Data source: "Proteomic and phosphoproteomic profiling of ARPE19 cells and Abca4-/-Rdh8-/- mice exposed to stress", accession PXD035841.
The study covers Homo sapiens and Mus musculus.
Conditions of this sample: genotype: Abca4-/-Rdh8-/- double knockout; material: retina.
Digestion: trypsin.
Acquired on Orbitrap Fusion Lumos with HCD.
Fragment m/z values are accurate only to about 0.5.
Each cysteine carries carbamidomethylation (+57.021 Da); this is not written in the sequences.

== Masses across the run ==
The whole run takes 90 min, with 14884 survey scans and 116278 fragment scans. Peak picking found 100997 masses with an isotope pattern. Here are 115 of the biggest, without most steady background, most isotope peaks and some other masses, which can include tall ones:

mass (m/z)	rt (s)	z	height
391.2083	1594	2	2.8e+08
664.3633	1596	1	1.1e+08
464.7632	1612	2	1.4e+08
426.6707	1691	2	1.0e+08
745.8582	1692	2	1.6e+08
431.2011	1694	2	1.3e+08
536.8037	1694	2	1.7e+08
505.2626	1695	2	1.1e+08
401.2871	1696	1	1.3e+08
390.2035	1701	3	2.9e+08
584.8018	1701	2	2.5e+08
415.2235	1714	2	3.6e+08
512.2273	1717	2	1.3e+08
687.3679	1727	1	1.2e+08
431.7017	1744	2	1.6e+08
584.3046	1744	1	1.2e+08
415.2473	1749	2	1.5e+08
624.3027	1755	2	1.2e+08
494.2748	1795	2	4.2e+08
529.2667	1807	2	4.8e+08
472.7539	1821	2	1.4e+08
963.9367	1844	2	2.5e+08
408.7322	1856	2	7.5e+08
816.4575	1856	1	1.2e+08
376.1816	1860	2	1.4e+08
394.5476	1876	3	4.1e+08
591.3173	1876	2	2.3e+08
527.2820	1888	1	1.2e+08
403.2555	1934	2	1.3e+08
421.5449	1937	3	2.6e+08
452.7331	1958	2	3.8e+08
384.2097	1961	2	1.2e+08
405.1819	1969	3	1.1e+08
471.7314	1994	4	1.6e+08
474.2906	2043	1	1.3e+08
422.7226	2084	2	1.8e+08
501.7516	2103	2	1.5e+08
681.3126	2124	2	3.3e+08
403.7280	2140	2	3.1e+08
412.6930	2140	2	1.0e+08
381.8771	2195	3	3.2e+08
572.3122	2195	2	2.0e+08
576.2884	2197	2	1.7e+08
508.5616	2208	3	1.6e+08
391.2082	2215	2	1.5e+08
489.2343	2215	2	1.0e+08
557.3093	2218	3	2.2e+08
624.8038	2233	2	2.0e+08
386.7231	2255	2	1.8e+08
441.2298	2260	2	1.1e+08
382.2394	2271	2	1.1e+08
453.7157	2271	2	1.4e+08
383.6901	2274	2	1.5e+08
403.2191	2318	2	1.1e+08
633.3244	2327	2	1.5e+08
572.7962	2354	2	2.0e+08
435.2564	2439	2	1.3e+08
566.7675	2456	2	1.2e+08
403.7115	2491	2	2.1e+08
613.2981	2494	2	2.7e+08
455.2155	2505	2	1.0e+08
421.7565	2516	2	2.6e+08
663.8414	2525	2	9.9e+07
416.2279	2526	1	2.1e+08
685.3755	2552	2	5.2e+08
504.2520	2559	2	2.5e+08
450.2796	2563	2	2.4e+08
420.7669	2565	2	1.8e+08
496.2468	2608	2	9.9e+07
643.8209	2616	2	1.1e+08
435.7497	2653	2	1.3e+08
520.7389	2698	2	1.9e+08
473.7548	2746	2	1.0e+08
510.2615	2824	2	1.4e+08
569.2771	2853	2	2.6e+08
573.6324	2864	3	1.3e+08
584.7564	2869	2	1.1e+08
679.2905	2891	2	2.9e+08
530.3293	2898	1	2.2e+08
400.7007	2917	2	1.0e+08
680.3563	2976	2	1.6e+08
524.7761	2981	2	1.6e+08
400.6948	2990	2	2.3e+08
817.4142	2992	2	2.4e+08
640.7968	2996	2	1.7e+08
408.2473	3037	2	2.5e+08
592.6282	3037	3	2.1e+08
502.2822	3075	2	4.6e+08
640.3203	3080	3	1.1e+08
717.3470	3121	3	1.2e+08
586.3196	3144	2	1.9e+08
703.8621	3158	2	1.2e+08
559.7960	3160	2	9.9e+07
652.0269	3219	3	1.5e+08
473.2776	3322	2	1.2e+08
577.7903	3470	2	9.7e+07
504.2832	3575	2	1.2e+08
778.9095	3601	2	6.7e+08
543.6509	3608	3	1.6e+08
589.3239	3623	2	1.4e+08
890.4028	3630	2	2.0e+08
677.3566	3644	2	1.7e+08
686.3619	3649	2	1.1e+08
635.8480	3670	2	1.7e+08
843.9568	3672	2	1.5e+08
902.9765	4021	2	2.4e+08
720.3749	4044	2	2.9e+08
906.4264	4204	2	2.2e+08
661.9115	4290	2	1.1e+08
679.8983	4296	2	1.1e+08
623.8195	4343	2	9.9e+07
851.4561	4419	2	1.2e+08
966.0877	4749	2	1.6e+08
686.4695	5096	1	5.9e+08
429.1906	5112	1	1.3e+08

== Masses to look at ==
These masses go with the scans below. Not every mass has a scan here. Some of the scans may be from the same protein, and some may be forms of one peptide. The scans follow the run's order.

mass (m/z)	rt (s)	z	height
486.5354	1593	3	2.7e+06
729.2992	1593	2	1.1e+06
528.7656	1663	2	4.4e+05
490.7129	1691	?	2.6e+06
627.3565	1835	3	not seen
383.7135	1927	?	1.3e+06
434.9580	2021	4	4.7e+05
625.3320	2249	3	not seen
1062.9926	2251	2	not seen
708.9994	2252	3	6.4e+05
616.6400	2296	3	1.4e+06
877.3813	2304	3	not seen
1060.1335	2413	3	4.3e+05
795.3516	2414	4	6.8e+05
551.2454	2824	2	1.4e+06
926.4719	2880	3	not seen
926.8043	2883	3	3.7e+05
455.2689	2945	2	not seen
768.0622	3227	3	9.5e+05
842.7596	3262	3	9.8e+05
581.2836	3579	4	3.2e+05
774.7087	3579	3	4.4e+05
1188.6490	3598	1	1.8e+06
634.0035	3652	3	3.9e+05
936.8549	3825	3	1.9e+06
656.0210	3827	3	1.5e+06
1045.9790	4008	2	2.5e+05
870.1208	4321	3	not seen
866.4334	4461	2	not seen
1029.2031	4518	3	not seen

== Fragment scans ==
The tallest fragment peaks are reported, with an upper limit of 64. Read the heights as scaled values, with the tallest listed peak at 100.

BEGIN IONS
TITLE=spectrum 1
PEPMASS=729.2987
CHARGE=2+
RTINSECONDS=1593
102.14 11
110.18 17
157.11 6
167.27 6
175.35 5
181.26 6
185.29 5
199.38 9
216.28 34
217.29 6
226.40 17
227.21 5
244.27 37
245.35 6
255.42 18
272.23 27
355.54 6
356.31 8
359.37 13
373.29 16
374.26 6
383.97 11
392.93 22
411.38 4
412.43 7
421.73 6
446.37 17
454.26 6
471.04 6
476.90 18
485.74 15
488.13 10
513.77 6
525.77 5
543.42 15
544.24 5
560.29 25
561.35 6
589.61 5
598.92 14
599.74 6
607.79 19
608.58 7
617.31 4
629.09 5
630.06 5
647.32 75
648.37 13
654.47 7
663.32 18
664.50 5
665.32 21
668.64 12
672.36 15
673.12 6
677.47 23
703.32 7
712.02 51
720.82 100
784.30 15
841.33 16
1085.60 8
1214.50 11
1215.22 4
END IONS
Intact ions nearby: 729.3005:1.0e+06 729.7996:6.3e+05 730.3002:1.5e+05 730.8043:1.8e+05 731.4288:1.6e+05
Possible sequences:
  NEEDEGHSNSSPR, confident
Matched peaks:
647.32: y6
244.27: b2
216.28: a2
272.23: y2
560.29: y5
392.93: y7++
607.79: y11++
663.32: y12-H2O++
476.90: y9-H2O++
110.18: immonium H
446.37: y4
841.33: y8
373.29: b3
672.36: y12++
784.30: y7
543.42: y10++ or y5-NH3
485.74: y9++
359.37: y3
648.37: y6 13C
383.97: y7-H2O++
1214.50: y11
488.13: b4
1085.60: y10
356.31: b3-NH3
471.04: b4-NH3
157.11: y1-H2O
374.26: b3 13C
561.35: y5 13C
175.35: y1
617.31: b5

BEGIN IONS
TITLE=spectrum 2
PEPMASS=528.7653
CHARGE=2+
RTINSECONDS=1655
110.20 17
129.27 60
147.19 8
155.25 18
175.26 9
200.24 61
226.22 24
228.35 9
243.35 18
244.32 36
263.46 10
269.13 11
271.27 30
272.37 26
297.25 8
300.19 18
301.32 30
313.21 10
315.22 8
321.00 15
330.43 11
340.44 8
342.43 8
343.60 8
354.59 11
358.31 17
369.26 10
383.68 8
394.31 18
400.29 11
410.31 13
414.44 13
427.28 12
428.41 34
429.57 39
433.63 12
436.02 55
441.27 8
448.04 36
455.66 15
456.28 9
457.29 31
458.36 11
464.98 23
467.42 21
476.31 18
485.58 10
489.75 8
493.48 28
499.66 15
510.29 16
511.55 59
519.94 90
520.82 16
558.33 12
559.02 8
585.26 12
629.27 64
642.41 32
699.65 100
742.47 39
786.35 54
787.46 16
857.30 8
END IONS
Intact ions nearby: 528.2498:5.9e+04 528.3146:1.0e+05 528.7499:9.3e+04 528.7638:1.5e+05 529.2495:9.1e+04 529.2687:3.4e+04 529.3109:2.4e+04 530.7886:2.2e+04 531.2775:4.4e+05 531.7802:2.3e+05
Possible sequences:
  GAAASGGQGGAPR, confident
Matched peaks:
699.65: y8
519.94: precursor-H2O++
200.24: b3
129.27: b2
786.35: y9
429.57: y10++
642.41: y7
457.29: y5
271.27: b4
464.98: y11++
243.35: a4
358.31: b5
787.46: y9 13C
585.26: y6
400.29: y4
330.43: a5
458.36: y5 13C
175.26: y1
340.44: b5-H2O

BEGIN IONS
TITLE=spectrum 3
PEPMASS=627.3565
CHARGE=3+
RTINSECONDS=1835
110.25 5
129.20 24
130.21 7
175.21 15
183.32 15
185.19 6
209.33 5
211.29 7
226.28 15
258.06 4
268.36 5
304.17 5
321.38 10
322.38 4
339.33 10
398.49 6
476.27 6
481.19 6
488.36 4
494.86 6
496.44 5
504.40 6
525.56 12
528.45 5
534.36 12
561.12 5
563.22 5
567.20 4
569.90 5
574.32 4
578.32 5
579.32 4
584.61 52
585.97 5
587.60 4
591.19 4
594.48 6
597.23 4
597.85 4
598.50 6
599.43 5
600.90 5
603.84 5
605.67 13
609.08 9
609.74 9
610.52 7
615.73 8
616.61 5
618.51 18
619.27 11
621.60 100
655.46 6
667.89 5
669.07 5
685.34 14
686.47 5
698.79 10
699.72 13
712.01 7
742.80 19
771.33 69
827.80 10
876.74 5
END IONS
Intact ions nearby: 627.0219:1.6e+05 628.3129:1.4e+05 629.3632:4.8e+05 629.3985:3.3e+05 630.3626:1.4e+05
Possible sequences:
  KPLGSSTAAPQRPIATQ[+0.9840]R, fairly confident
Matched peaks:
621.60: precursor-H2O+++
771.33: y15++
584.61: y17+++
226.28: b2
175.21: y1
605.67: y11++
699.72: y13++
534.36: y9++
525.56: y9-H2O++
321.38: b3-H2O
339.33: b3
827.80: y16++
476.27: y4
569.90: y10++
876.74: y17++
304.17: y2

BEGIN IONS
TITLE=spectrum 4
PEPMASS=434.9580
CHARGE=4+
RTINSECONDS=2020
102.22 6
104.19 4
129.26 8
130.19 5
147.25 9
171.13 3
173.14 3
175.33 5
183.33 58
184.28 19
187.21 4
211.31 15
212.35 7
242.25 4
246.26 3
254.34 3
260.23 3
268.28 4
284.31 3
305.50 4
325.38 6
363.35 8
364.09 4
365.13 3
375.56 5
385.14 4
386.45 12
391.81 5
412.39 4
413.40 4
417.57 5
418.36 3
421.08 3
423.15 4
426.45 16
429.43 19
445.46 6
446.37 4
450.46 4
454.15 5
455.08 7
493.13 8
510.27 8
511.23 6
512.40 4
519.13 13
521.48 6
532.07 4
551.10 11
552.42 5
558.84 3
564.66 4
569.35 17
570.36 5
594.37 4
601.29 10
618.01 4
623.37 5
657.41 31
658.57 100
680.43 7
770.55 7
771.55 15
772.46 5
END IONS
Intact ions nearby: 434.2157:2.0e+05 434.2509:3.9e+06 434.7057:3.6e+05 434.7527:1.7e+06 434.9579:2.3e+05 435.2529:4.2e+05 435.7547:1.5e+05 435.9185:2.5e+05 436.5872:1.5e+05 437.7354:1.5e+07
Possible sequences:
  RPAEDMEEEQAFKR at M+1, leaning
  YEEENFYLEPYLK, doubtful
The fragments do not clearly separate these candidates.
Matched peaks for the leading candidate:
569.35: b5
519.13: y8++
129.26: a1
570.36: b5 13C
104.19: immonium M

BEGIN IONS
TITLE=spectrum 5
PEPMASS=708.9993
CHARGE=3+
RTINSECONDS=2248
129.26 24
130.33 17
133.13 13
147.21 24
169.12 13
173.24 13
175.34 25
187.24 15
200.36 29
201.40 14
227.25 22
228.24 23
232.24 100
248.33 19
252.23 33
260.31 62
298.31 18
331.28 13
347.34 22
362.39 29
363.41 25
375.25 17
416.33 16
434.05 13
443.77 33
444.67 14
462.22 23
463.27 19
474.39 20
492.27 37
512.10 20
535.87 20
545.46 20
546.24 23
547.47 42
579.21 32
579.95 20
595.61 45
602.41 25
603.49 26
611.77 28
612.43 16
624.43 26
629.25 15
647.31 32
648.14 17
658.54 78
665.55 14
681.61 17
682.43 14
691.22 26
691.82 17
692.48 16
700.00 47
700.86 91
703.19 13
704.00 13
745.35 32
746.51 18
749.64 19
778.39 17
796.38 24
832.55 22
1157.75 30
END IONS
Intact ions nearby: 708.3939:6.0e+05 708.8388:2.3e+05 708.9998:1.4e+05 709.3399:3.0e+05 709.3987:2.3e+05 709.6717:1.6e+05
Possible sequences:
  NHPGSDTSPEAEASSGGGGVALK, confident
Matched peaks:
658.54: y8
260.31: y2
547.47: b11++
252.23: b2
647.31: b13++
745.35: y9
611.77: b12++
691.22: b14++
175.34: b3++
796.38: b8
147.21: y1
832.55: y10
512.10: b10++
746.51: y9 13C
778.39: b8-H2O
665.55: y15++
703.19: precursor-H2O+++
331.28: y3 or b3-H2O

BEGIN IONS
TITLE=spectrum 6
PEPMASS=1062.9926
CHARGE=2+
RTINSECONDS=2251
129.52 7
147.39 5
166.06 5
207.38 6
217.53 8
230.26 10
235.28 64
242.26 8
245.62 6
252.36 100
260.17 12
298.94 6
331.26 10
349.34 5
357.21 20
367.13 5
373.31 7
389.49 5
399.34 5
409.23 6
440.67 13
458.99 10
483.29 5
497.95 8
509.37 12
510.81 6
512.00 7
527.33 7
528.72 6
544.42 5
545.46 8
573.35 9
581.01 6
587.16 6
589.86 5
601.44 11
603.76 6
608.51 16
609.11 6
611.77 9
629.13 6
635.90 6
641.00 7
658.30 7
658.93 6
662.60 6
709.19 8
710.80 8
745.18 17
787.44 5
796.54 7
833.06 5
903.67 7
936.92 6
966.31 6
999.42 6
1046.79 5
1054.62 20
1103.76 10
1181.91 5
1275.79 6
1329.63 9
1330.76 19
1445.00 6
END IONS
Same neutral mass as scan 5, at another charge and at about the same time. Shared peaks include scan 5's b2, b8, b12++, y1, y2, y8 and y9.
Possible sequences:
  NHPGSDTSPEAEASSGGGGVALK, confident
Matched peaks:
252.36: b2
235.28: b2-NH3 or y5-H2O++
745.18: y9
260.17: y2
601.44: y7
1103.76: y13
331.26: y3 or b3-H2O
1329.63: y15
611.77: b12++
709.19: b7 or y16++
242.26: y2-H2O
796.54: b8
658.30: y8
527.33: y6-NH3
903.67: y11
349.34: b3
544.42: y6
147.39: y1

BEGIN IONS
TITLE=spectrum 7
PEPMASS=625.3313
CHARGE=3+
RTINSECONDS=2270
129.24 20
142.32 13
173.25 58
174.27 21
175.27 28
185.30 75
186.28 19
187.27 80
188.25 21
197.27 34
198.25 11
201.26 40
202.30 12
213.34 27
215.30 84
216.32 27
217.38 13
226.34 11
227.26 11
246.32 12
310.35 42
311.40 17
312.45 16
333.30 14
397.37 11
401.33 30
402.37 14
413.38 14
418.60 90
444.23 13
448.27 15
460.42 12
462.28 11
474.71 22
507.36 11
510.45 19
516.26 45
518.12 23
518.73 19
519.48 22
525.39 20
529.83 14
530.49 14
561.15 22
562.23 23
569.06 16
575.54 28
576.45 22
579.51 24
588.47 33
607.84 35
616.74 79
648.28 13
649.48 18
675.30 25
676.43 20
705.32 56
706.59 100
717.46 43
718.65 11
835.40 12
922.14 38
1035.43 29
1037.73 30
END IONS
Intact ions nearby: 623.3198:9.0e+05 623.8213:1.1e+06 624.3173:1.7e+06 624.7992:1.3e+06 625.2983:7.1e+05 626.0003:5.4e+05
Possible sequences: unknown

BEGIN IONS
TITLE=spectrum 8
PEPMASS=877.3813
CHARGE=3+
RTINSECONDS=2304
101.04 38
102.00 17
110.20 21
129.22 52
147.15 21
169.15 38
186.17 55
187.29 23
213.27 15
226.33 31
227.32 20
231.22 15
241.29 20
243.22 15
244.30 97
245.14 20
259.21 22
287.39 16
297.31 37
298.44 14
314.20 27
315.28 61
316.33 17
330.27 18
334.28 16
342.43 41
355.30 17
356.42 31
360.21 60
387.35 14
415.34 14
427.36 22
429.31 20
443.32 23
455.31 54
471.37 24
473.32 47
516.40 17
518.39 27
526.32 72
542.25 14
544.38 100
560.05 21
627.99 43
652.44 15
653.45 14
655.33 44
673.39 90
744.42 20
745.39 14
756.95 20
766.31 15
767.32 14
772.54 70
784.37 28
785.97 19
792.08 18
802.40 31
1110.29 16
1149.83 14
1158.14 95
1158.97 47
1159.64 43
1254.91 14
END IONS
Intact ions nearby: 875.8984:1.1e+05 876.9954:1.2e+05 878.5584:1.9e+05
Possible sequences:
  EGQPEEDGKEYLHEEDGEEGQPK at M+1, fairly confident
Matched peaks:
244.30: y2
1158.14: y20++
772.54: y20+++
315.28: b3
129.22: y1-H2O
627.99: y11++
169.15: b2-H2O
110.20: immonium H
147.15: y1
429.31: y4
744.42: y7
756.95: b13++ or y13-H2O++
355.30: y3-NH3

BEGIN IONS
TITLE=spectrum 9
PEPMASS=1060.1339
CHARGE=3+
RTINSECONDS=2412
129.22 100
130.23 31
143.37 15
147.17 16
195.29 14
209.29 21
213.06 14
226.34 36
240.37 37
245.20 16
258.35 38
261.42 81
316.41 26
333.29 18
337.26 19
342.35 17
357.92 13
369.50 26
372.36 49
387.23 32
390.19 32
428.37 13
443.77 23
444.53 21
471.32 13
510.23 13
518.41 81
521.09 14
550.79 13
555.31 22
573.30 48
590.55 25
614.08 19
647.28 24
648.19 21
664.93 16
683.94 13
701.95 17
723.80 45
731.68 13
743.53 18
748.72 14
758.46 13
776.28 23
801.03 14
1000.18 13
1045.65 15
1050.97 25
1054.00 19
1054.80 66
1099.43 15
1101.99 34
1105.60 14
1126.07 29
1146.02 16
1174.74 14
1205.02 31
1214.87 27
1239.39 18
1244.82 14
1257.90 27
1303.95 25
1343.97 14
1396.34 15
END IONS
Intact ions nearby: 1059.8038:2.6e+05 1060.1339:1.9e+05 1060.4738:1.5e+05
Possible sequences:
  KEEGEQEVAVDEGSDENKVEAEEEGAENK at M+1, leaning
  KEEGEQEVAVDEGSDEN[+0.9840]KVEAEEEGAENK, doubtful
Either deamidation, or the instrument picked a heavier isotope.
Matched peaks for the leading candidate:
129.22: y1-H2O
518.41: y5
261.42: y2
573.30: b5
723.80: y13++
258.35: b2
240.37: b2-H2O
1101.99: b20++
390.19: y3
387.23: b3
647.28: y6
776.28: y7
555.31: b5-H2O
1054.00: precursor-H2O+++
1239.39: y23++
147.17: y1
1396.34: y26++
1099.43: b10
1174.74: y22++
1105.60: y10
758.46: y7-H2O or b21+++

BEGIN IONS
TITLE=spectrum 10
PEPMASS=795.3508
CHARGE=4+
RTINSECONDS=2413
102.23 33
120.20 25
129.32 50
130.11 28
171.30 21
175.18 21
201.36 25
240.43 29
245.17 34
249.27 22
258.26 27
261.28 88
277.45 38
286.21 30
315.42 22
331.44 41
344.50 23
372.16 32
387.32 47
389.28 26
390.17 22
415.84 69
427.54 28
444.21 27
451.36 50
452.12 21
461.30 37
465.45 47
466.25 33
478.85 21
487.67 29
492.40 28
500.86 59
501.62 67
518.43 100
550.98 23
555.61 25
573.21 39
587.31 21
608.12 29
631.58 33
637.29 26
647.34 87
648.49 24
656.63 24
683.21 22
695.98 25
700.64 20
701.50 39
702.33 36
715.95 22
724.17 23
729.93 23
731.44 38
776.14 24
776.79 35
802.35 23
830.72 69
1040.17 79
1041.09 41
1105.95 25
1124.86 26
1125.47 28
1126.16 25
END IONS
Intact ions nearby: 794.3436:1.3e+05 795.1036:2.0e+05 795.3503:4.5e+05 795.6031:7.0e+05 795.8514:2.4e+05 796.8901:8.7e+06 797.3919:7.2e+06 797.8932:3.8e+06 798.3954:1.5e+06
Possible sequences:
  KEEGEQEVAVDEGSDENKVEAEEEGAENK at M+1, leaning
  KEEGEQEVAVDEGSDEN[+0.9840]KVEAEEEGAENK, doubtful
Matched peaks for the leading candidate:
518.43: y5
261.28: y2
647.34: y6
1040.17: y19++
415.84: b7++
500.86: b9++
387.32: b3
465.45: b8++
701.50: b6
573.21: b5
461.30: y4
608.12: b11++
1125.47: y21++
258.26: b2
648.49: y6 13C
724.17: y13++

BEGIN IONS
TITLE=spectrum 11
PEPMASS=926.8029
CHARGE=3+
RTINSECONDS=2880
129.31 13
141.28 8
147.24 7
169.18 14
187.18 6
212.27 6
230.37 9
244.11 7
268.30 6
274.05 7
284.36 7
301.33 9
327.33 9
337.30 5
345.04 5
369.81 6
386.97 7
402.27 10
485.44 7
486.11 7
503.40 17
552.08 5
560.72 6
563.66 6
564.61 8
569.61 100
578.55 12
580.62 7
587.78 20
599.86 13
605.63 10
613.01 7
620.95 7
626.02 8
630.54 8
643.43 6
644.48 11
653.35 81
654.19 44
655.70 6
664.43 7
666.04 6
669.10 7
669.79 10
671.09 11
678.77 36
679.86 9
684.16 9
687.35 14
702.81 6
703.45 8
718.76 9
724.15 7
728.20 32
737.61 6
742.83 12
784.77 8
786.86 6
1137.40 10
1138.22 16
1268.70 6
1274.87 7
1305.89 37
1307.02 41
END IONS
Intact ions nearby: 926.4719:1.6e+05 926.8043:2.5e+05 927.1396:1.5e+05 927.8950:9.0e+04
Possible sequences:
  TKGDTPASAAGDTLSVPAPAVQHEDTIK at M+1, fairly confident
Matched peaks:
569.61: y16+++ or y10++
653.35: y12++ or b7-H2O
1305.89: y12
678.77: b15-H2O++
728.20: b16-H2O++
503.40: b5
1138.22: y23++
687.35: b15++
129.31: y1-H2O
578.55: b13-H2O++
402.27: b4
605.63: y5
230.37: b2
1274.87: y26++
147.24: y1
1268.70: b14-H2O
212.27: b2-H2O

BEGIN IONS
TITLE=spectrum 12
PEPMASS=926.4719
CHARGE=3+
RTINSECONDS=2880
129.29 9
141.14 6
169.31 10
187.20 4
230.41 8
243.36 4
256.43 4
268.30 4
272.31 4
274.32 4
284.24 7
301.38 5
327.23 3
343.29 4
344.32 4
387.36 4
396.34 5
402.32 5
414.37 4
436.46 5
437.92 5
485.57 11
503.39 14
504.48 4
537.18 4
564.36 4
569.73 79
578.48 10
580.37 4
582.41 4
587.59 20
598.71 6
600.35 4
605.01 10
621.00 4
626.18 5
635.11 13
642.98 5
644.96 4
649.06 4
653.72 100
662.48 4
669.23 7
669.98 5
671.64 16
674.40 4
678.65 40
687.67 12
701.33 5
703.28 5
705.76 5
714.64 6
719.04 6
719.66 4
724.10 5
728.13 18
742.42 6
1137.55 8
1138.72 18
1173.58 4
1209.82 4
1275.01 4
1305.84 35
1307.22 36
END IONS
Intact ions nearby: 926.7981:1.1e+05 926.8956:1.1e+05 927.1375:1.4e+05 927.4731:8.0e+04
Possible sequences:
  TKGDTPASAAGDTLSVPAPAVQHEDTIK, fairly confident
Matched peaks:
653.72: y12++
569.73: y16+++ or y10++
678.65: b15-H2O++
1307.22: b27-H2O++
1305.84: y12
587.59: b13++
728.13: b16-H2O++
671.64: b7
503.39: b5
635.11: b14-H2O++
687.67: b15++
485.57: y8++
605.01: y11++
578.48: b13-H2O++
129.29: y1-H2O
1137.55: y10
230.41: b2
742.42: y6
402.32: b4
504.48: b5 13C
343.29: y3-H2O
582.41: b6-H2O
1275.01: y26++
600.35: b6
1173.58: b13

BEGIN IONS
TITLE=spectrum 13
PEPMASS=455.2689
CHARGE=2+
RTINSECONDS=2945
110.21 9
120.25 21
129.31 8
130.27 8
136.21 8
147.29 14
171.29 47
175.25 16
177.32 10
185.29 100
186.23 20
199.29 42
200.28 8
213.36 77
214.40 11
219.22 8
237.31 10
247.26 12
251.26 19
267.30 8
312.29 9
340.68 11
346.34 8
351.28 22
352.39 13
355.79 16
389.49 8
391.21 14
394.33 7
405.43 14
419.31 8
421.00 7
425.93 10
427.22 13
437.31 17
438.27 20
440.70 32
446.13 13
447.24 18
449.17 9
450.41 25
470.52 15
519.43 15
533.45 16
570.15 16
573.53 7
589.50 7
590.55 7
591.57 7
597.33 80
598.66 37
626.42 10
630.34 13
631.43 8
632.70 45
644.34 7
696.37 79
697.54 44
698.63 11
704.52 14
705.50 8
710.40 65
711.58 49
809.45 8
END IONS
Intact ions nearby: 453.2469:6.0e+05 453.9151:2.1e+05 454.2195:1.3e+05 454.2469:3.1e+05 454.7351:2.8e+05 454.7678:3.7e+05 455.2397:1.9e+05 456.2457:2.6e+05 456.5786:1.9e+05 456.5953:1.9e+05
Possible sequences:
  VLVFVM[+15.9949]GK at M+1, fairly confident
  VLVQTGHR, doubtful
The fragments do not clearly separate these candidates.
Matched peaks for the leading candidate:
185.29: a2
597.33: y5
696.37: y6
213.36: b2
697.54: y6 13C
450.41: y4
351.28: y3
120.25: immonium F
147.29: y1
405.43: y7++
446.13: precursor-H2O++
312.29: b3
809.45: y7
130.27: y1-NH3

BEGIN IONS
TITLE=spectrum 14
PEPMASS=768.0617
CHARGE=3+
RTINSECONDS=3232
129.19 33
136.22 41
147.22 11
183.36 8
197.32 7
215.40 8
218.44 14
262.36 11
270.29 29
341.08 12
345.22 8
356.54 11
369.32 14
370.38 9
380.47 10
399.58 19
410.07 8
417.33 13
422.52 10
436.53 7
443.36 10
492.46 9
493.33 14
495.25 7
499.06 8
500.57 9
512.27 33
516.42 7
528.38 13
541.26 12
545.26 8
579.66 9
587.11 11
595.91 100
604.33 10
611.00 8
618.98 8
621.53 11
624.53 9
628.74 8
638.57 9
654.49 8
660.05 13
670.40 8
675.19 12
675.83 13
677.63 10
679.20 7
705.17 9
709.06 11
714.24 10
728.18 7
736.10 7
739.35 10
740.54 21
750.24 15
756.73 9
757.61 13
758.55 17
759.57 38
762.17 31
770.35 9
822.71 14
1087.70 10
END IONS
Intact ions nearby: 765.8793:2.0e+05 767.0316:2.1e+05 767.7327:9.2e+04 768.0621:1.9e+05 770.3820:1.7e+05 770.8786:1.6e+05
Possible sequences:
  KVDGQQTIIACIESHQFQAK at M+1, fairly confident
Matched peaks:
129.19: y1-H2O
762.17: precursor-H2O+++
740.54: b7-NH3 or y6-H2O
758.55: y6
493.33: y4
218.44: y2
660.05: y11++
528.38: b5
757.61: b7
621.53: y5
147.22: y1
1087.70: y9
624.53: y10++
492.46: b9++

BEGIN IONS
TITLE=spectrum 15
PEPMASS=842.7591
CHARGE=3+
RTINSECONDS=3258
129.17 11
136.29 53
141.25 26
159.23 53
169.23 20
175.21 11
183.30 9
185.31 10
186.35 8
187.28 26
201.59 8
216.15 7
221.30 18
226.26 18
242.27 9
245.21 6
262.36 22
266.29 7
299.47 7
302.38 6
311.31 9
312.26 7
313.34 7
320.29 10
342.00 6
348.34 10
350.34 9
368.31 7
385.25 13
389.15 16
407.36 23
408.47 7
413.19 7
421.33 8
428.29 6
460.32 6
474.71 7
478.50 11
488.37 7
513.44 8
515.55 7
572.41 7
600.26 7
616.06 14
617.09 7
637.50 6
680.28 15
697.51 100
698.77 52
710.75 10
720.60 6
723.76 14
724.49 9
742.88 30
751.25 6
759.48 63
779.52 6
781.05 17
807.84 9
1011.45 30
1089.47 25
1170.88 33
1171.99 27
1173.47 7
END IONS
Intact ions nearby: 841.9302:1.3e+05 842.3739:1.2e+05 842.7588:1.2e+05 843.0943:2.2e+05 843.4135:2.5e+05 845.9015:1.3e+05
Possible sequences:
  SVYGVTDETQSQ[+0.9840]SPVHIPSQPIR, leaning
  SVYGVTDETQSQSPVHIPSQPIR at M+1, doubtful
  SVYGVTDETQ[+0.9840]SQSPVHIPSQPIR, doubtful
Matched peaks for the leading candidate:
697.51: y6
136.29: immonium Y
159.23: a2
1170.88: y21++
1011.45: y18++
187.28: b2
1089.47: y20++
407.36: b4
169.23: b2-H2O
781.05: y21+++
389.15: b4-H2O
616.06: y11++
385.25: y3
175.21: y1
350.34: b3
513.44: y4
572.41: y10++
488.37: b5-H2O
368.31: y3-NH3
600.26: y5
408.47: b4 13C

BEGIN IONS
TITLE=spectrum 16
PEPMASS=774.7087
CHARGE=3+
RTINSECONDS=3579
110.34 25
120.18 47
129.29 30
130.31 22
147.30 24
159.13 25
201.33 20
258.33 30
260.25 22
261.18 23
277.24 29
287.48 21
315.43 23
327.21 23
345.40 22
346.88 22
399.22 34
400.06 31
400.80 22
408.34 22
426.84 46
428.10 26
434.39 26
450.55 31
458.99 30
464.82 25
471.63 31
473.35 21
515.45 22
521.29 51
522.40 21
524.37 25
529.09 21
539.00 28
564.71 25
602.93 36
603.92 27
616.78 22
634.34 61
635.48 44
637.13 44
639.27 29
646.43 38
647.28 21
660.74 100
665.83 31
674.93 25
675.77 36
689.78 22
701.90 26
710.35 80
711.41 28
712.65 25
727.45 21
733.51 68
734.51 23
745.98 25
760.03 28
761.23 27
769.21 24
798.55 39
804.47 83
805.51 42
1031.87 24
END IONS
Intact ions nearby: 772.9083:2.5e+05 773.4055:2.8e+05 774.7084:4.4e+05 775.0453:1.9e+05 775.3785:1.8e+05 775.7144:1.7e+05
Possible sequences:
  HKEECLMFESGAVAVLSSAEK, confident
Matched peaks:
804.47: y8
710.35: b12++
733.51: y7
634.34: y6
521.29: y5
120.18: immonium F
805.51: y8 13C
646.43: b10++
602.93: b9++
399.22: b6++
450.55: b11+++
665.83: b11-H2O++
760.03: b13++
434.39: y4
524.37: b4
464.82: b7++
674.93: b11++
147.30: y1
734.51: y7 13C
261.18: y5++
522.40: y5 13C

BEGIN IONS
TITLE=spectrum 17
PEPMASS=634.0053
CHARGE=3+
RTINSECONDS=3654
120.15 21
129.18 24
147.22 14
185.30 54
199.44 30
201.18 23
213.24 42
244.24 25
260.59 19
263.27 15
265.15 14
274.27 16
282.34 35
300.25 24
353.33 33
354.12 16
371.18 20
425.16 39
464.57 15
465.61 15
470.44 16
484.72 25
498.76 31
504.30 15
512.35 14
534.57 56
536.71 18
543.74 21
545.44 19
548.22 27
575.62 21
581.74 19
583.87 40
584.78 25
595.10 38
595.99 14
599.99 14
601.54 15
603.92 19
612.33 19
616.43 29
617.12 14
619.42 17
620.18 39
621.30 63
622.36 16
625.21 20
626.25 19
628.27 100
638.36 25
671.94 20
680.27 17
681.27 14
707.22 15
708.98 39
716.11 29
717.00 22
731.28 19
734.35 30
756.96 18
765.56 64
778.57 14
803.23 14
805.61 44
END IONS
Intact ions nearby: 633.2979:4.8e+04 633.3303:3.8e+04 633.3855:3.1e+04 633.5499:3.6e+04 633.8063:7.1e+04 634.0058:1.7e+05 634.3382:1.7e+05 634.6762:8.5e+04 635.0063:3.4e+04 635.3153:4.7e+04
Possible sequences:
  DPSAVAK[+43.0058]HFVALSTNTAK, fairly confident
Matched peaks:
628.27: precursor-H2O+++
765.56: y14++
621.30: y6
534.57: y5 or y15+++
185.30: a2
805.61: y8
213.24: b2
583.87: b11++
595.10: y11++
353.33: b4-H2O
498.76: b9++
734.35: y7 or b14++
716.11: y13++
300.25: b3
120.15: immonium F
371.18: b4
470.44: b5
622.36: y6 13C
147.22: y1

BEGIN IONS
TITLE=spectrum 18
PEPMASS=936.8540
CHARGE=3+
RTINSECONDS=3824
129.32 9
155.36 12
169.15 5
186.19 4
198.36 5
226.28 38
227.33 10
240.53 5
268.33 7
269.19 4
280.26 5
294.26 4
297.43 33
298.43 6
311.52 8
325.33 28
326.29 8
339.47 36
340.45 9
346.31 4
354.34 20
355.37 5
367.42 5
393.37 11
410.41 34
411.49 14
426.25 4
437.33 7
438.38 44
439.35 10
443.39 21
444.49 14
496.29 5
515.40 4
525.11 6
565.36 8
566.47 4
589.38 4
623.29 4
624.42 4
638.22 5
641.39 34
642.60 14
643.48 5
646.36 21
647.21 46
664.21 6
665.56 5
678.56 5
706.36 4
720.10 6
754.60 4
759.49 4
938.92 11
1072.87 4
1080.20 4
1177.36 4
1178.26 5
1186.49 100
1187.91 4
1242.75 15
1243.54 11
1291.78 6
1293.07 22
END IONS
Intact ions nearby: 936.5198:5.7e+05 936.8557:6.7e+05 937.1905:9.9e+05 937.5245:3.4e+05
Possible sequences:
  GPAVLPEPLKPQ[+0.9840]AAFPQQPSLPTPAQK, doubtful
  GPAVLPEPLKPQAAFPQQ[+0.9840]PSLPTPAQK, doubtful
  GPAVLPEPLKPQAAFPQ[+0.9840]QPSLPTPAQK, doubtful
  GPAVLPEPLKPQAAFPQQPSLPTPAQK at M+1, doubtful
Matched peaks for the leading candidate:
1186.49: y22++
438.38: b5
226.28: b3
410.41: a5
641.39: y6
325.33: b4
443.39: y4
1242.75: y23++
155.36: b2
439.35: b5 13C
129.32: y1-H2O or y2-H2O++
1291.78: y12
720.10: y13++
624.42: y6-NH3
1177.36: y22-H2O++
754.60: y7
346.31: y3

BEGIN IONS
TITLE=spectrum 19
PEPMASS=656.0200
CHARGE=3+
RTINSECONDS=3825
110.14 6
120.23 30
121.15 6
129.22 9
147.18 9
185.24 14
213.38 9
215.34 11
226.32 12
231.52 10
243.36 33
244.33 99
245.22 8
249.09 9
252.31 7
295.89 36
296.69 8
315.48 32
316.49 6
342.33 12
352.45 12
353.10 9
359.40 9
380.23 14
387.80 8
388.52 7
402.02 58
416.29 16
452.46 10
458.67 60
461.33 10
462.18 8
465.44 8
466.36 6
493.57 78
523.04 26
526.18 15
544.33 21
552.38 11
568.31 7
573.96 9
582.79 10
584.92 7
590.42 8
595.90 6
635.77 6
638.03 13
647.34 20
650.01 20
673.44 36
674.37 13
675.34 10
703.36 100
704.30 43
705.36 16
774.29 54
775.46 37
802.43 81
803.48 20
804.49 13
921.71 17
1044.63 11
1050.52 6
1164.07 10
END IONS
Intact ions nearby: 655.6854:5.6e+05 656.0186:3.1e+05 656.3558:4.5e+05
Possible sequences:
  FVAICNPLLYTVIMSPK, leaning
Matched peaks:
244.33: y2
802.43: b7
458.67: b8++
402.02: b7++
120.23: immonium F
650.01: precursor-H2O+++
803.48: b7 13C
647.34: b11++
526.18: y9++
638.03: b11-H2O++
582.79: y10++
573.96: y10-H2O++
129.22: y1-H2O
147.18: y1
388.52: y7++

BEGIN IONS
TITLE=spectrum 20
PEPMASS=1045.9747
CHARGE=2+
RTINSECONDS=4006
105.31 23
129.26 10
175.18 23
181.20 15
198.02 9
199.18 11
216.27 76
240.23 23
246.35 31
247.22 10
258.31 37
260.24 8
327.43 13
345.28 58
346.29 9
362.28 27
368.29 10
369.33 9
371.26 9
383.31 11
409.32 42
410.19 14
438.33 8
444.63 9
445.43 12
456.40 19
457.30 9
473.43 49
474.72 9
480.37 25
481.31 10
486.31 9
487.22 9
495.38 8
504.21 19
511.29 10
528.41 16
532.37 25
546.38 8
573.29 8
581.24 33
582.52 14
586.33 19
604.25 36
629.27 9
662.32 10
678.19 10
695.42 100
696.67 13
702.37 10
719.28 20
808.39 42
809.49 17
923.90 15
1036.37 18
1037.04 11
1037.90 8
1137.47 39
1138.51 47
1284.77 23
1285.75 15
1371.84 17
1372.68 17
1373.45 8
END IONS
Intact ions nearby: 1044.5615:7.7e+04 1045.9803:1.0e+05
Possible sequences:
  SQEQMDSFTLDINTAYAR at M+1, leaning
Matched peaks:
695.42: y6
216.27: b2
345.28: b3
473.43: b4
409.32: y3
808.39: y7
1137.47: y10
604.25: b5
581.24: y5
246.35: y2
480.37: y4
175.18: y1
1284.77: y11
719.28: b6
456.40: b4-NH3
586.33: b5-H2O
1371.84: y12
809.49: y7 13C
1372.68: y12 13C
1285.75: y11 13C
410.19: y3 13C
445.43: a4
199.18: b2-NH3
481.31: y4 13C
702.37: b6-NH3
198.02: b2-H2O

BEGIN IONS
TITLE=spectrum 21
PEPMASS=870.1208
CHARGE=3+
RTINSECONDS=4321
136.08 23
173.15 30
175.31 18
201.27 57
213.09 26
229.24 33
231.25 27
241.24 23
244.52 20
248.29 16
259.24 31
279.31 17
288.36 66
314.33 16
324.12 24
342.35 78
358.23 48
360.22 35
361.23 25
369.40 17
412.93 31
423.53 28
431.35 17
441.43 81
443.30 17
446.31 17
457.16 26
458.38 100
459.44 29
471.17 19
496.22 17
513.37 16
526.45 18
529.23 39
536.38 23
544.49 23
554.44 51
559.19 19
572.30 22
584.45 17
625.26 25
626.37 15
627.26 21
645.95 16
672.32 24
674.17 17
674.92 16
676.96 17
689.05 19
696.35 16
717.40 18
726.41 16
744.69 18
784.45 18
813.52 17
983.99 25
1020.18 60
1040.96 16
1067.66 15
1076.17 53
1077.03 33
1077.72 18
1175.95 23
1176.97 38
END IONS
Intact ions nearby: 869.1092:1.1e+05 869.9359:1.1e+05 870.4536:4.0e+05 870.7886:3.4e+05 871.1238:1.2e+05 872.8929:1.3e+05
Possible sequences:
  DIEVLEGKPIYVDCYGNLAPLTK at M+1, leaning
Matched peaks:
458.38: y4
201.27: a2
1076.17: y19++
358.23: b3
529.23: y5
229.24: b2
459.44: y4 13C
231.25: y2-NH3
457.16: b4
136.08: immonium Y
813.52: y8
248.29: y2

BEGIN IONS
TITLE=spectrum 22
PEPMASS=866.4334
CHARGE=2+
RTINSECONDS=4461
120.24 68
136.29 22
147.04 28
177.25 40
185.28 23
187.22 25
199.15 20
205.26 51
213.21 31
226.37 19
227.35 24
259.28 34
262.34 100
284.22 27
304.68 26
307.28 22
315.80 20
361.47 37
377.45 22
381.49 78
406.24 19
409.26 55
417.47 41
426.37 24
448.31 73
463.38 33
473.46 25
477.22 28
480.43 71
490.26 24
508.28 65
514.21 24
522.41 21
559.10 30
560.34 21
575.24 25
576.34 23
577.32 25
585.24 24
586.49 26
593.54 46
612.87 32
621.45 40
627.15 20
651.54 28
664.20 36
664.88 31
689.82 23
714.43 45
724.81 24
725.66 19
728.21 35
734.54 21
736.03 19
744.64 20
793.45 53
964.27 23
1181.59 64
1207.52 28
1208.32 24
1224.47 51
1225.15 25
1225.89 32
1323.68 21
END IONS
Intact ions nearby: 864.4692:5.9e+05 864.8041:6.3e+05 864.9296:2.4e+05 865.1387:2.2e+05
Possible sequences:
  GFGFVLFK[+43.0058]ESESVDK, fairly confident
Matched peaks:
262.34: y2 or b3
448.31: y4
120.24: immonium F
508.28: b5
409.26: b4
793.45: y7
205.26: b2
1224.47: y10
621.45: b6
177.25: a2
361.47: y3
664.20: y6
612.87: y10++
147.04: y1
577.32: y5
187.22: b2-H2O
490.26: b5-H2O
1323.68: y11
736.03: y12++ or b13++

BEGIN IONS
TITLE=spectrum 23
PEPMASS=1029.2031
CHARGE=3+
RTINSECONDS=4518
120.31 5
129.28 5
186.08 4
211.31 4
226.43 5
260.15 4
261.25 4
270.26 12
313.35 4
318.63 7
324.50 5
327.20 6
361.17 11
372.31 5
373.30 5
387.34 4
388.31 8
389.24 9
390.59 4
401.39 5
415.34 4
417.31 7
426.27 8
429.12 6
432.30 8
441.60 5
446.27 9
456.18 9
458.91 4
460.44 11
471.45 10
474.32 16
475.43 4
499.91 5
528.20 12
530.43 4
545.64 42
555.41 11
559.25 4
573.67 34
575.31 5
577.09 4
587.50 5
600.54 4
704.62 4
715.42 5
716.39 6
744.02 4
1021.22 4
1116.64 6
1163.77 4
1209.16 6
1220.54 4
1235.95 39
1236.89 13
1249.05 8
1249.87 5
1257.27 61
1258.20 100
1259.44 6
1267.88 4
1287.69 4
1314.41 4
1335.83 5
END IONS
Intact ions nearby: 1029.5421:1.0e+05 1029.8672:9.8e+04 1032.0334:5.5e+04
Possible sequences:
  GVLFGVPGAFTPGCSK[+43.0058]THLPGFVEQAGALK, doubtful
Matched peaks:
1257.27: y24++
474.32: b5
270.26: b3
555.41: b6-H2O
446.27: a5
389.24: a4
456.18: b5-H2O
388.31: y4
417.31: b4
1116.64: y11
716.39: y7
715.42: b15-H2O++
587.50: y6
313.35: y3-H2O
475.43: b5 13C
260.15: y2
1314.41: b25++

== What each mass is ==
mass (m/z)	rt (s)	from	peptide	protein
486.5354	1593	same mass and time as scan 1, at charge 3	NEEDEGHSNSSPR	Hnrnpd
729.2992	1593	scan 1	NEEDEGHSNSSPR	Hnrnpd
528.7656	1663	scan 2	GAAASGGQGGAPR	Tub
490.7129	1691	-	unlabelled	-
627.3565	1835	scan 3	KPLGSSTAAPQRPIATQ[+0.9840]R	Mapre1
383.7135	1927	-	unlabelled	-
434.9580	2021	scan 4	RPAEDMEEEQAFKR at M+1 (uncertain)	Hnrnpk, if the peptide is right
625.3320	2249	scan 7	unlabelled	-
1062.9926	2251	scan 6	NHPGSDTSPEAEASSGGGGVALK	Slc7a8
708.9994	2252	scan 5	NHPGSDTSPEAEASSGGGGVALK	Slc7a8
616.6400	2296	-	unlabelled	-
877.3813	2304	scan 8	EGQPEEDGKEYLHEEDGEEGQPK at M+1	Hmgn5
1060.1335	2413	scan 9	KEEGEQEVAVDEGSDENKVEAEEEGAENK at M+1 (uncertain)	Hmgn5
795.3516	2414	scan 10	KEEGEQEVAVDEGSDENKVEAEEEGAENK at M+1 (modification uncertain)	Hmgn5
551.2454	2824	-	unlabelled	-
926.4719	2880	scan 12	TKGDTPASAAGDTLSVPAPAVQHEDTIK	a variant or close relative of Immt
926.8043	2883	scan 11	TKGDTPASAAGDTLSVPAPAVQHEDTIK at M+1	a variant or close relative of Immt
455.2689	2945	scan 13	VLVFVM[+15.9949]GK at M+1	Pfn2
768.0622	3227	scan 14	KVDGQQTIIACIESHQFQAK at M+1	Capza2
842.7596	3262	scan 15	SVYGVTDETQSQ[+0.9840]SPVHIPSQPIR (modification uncertain)	Rgs6
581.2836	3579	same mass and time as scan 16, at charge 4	HKEECLMFESGAVAVLSSAEK	Synj1
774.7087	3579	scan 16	HKEECLMFESGAVAVLSSAEK	Synj1
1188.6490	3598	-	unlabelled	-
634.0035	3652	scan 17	DPSAVAK[+43.0058]HFVALSTNTAK	Gpi
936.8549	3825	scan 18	GPAVLPEPLKPQ[+0.9840]AAFPQQPSLPTPAQK (modification uncertain)	Synj1
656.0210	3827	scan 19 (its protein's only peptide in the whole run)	FVAICNPLLYTVIMSPK (uncertain)	Or5l13, if the peptide is right (rests on one peptide)
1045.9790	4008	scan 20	SQEQMDSFTLDINTAYAR at M+1 (uncertain)	Immt, if the peptide is right
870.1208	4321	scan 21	DIEVLEGKPIYVDCYGNLAPLTK at M+1 (uncertain)	Ank3, if the peptide is right
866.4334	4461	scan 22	GFGFVLFK[+43.0058]ESESVDK	Hnrnpd
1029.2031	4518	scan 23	GVLFGVPGAFTPGCSK[+43.0058]THLPGFVEQAGALK (only a guess)	Prdx5, if the peptide is right

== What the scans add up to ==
- Scans 1 and 22: 2 peptides of Heterogeneous nuclear ribonucleoprotein D0 (Hnrnpd, Q60668). These scans cover residues 73-85 and 139-153 of its 355 residues.
- Scans 8, 9 and 10: 2 peptides of High mobility group nucleosome-binding domain-containing protein 5 (Hmgn5, Q9JL35). These scans cover residues 282-304 and 363-391 of its 406 residues.
- Scans 16 and 18: 2 peptides of Synaptojanin-1 (Synj1, Q8CHC4). These scans cover residues 26-46 and 1230-1256 of its 1574 residues.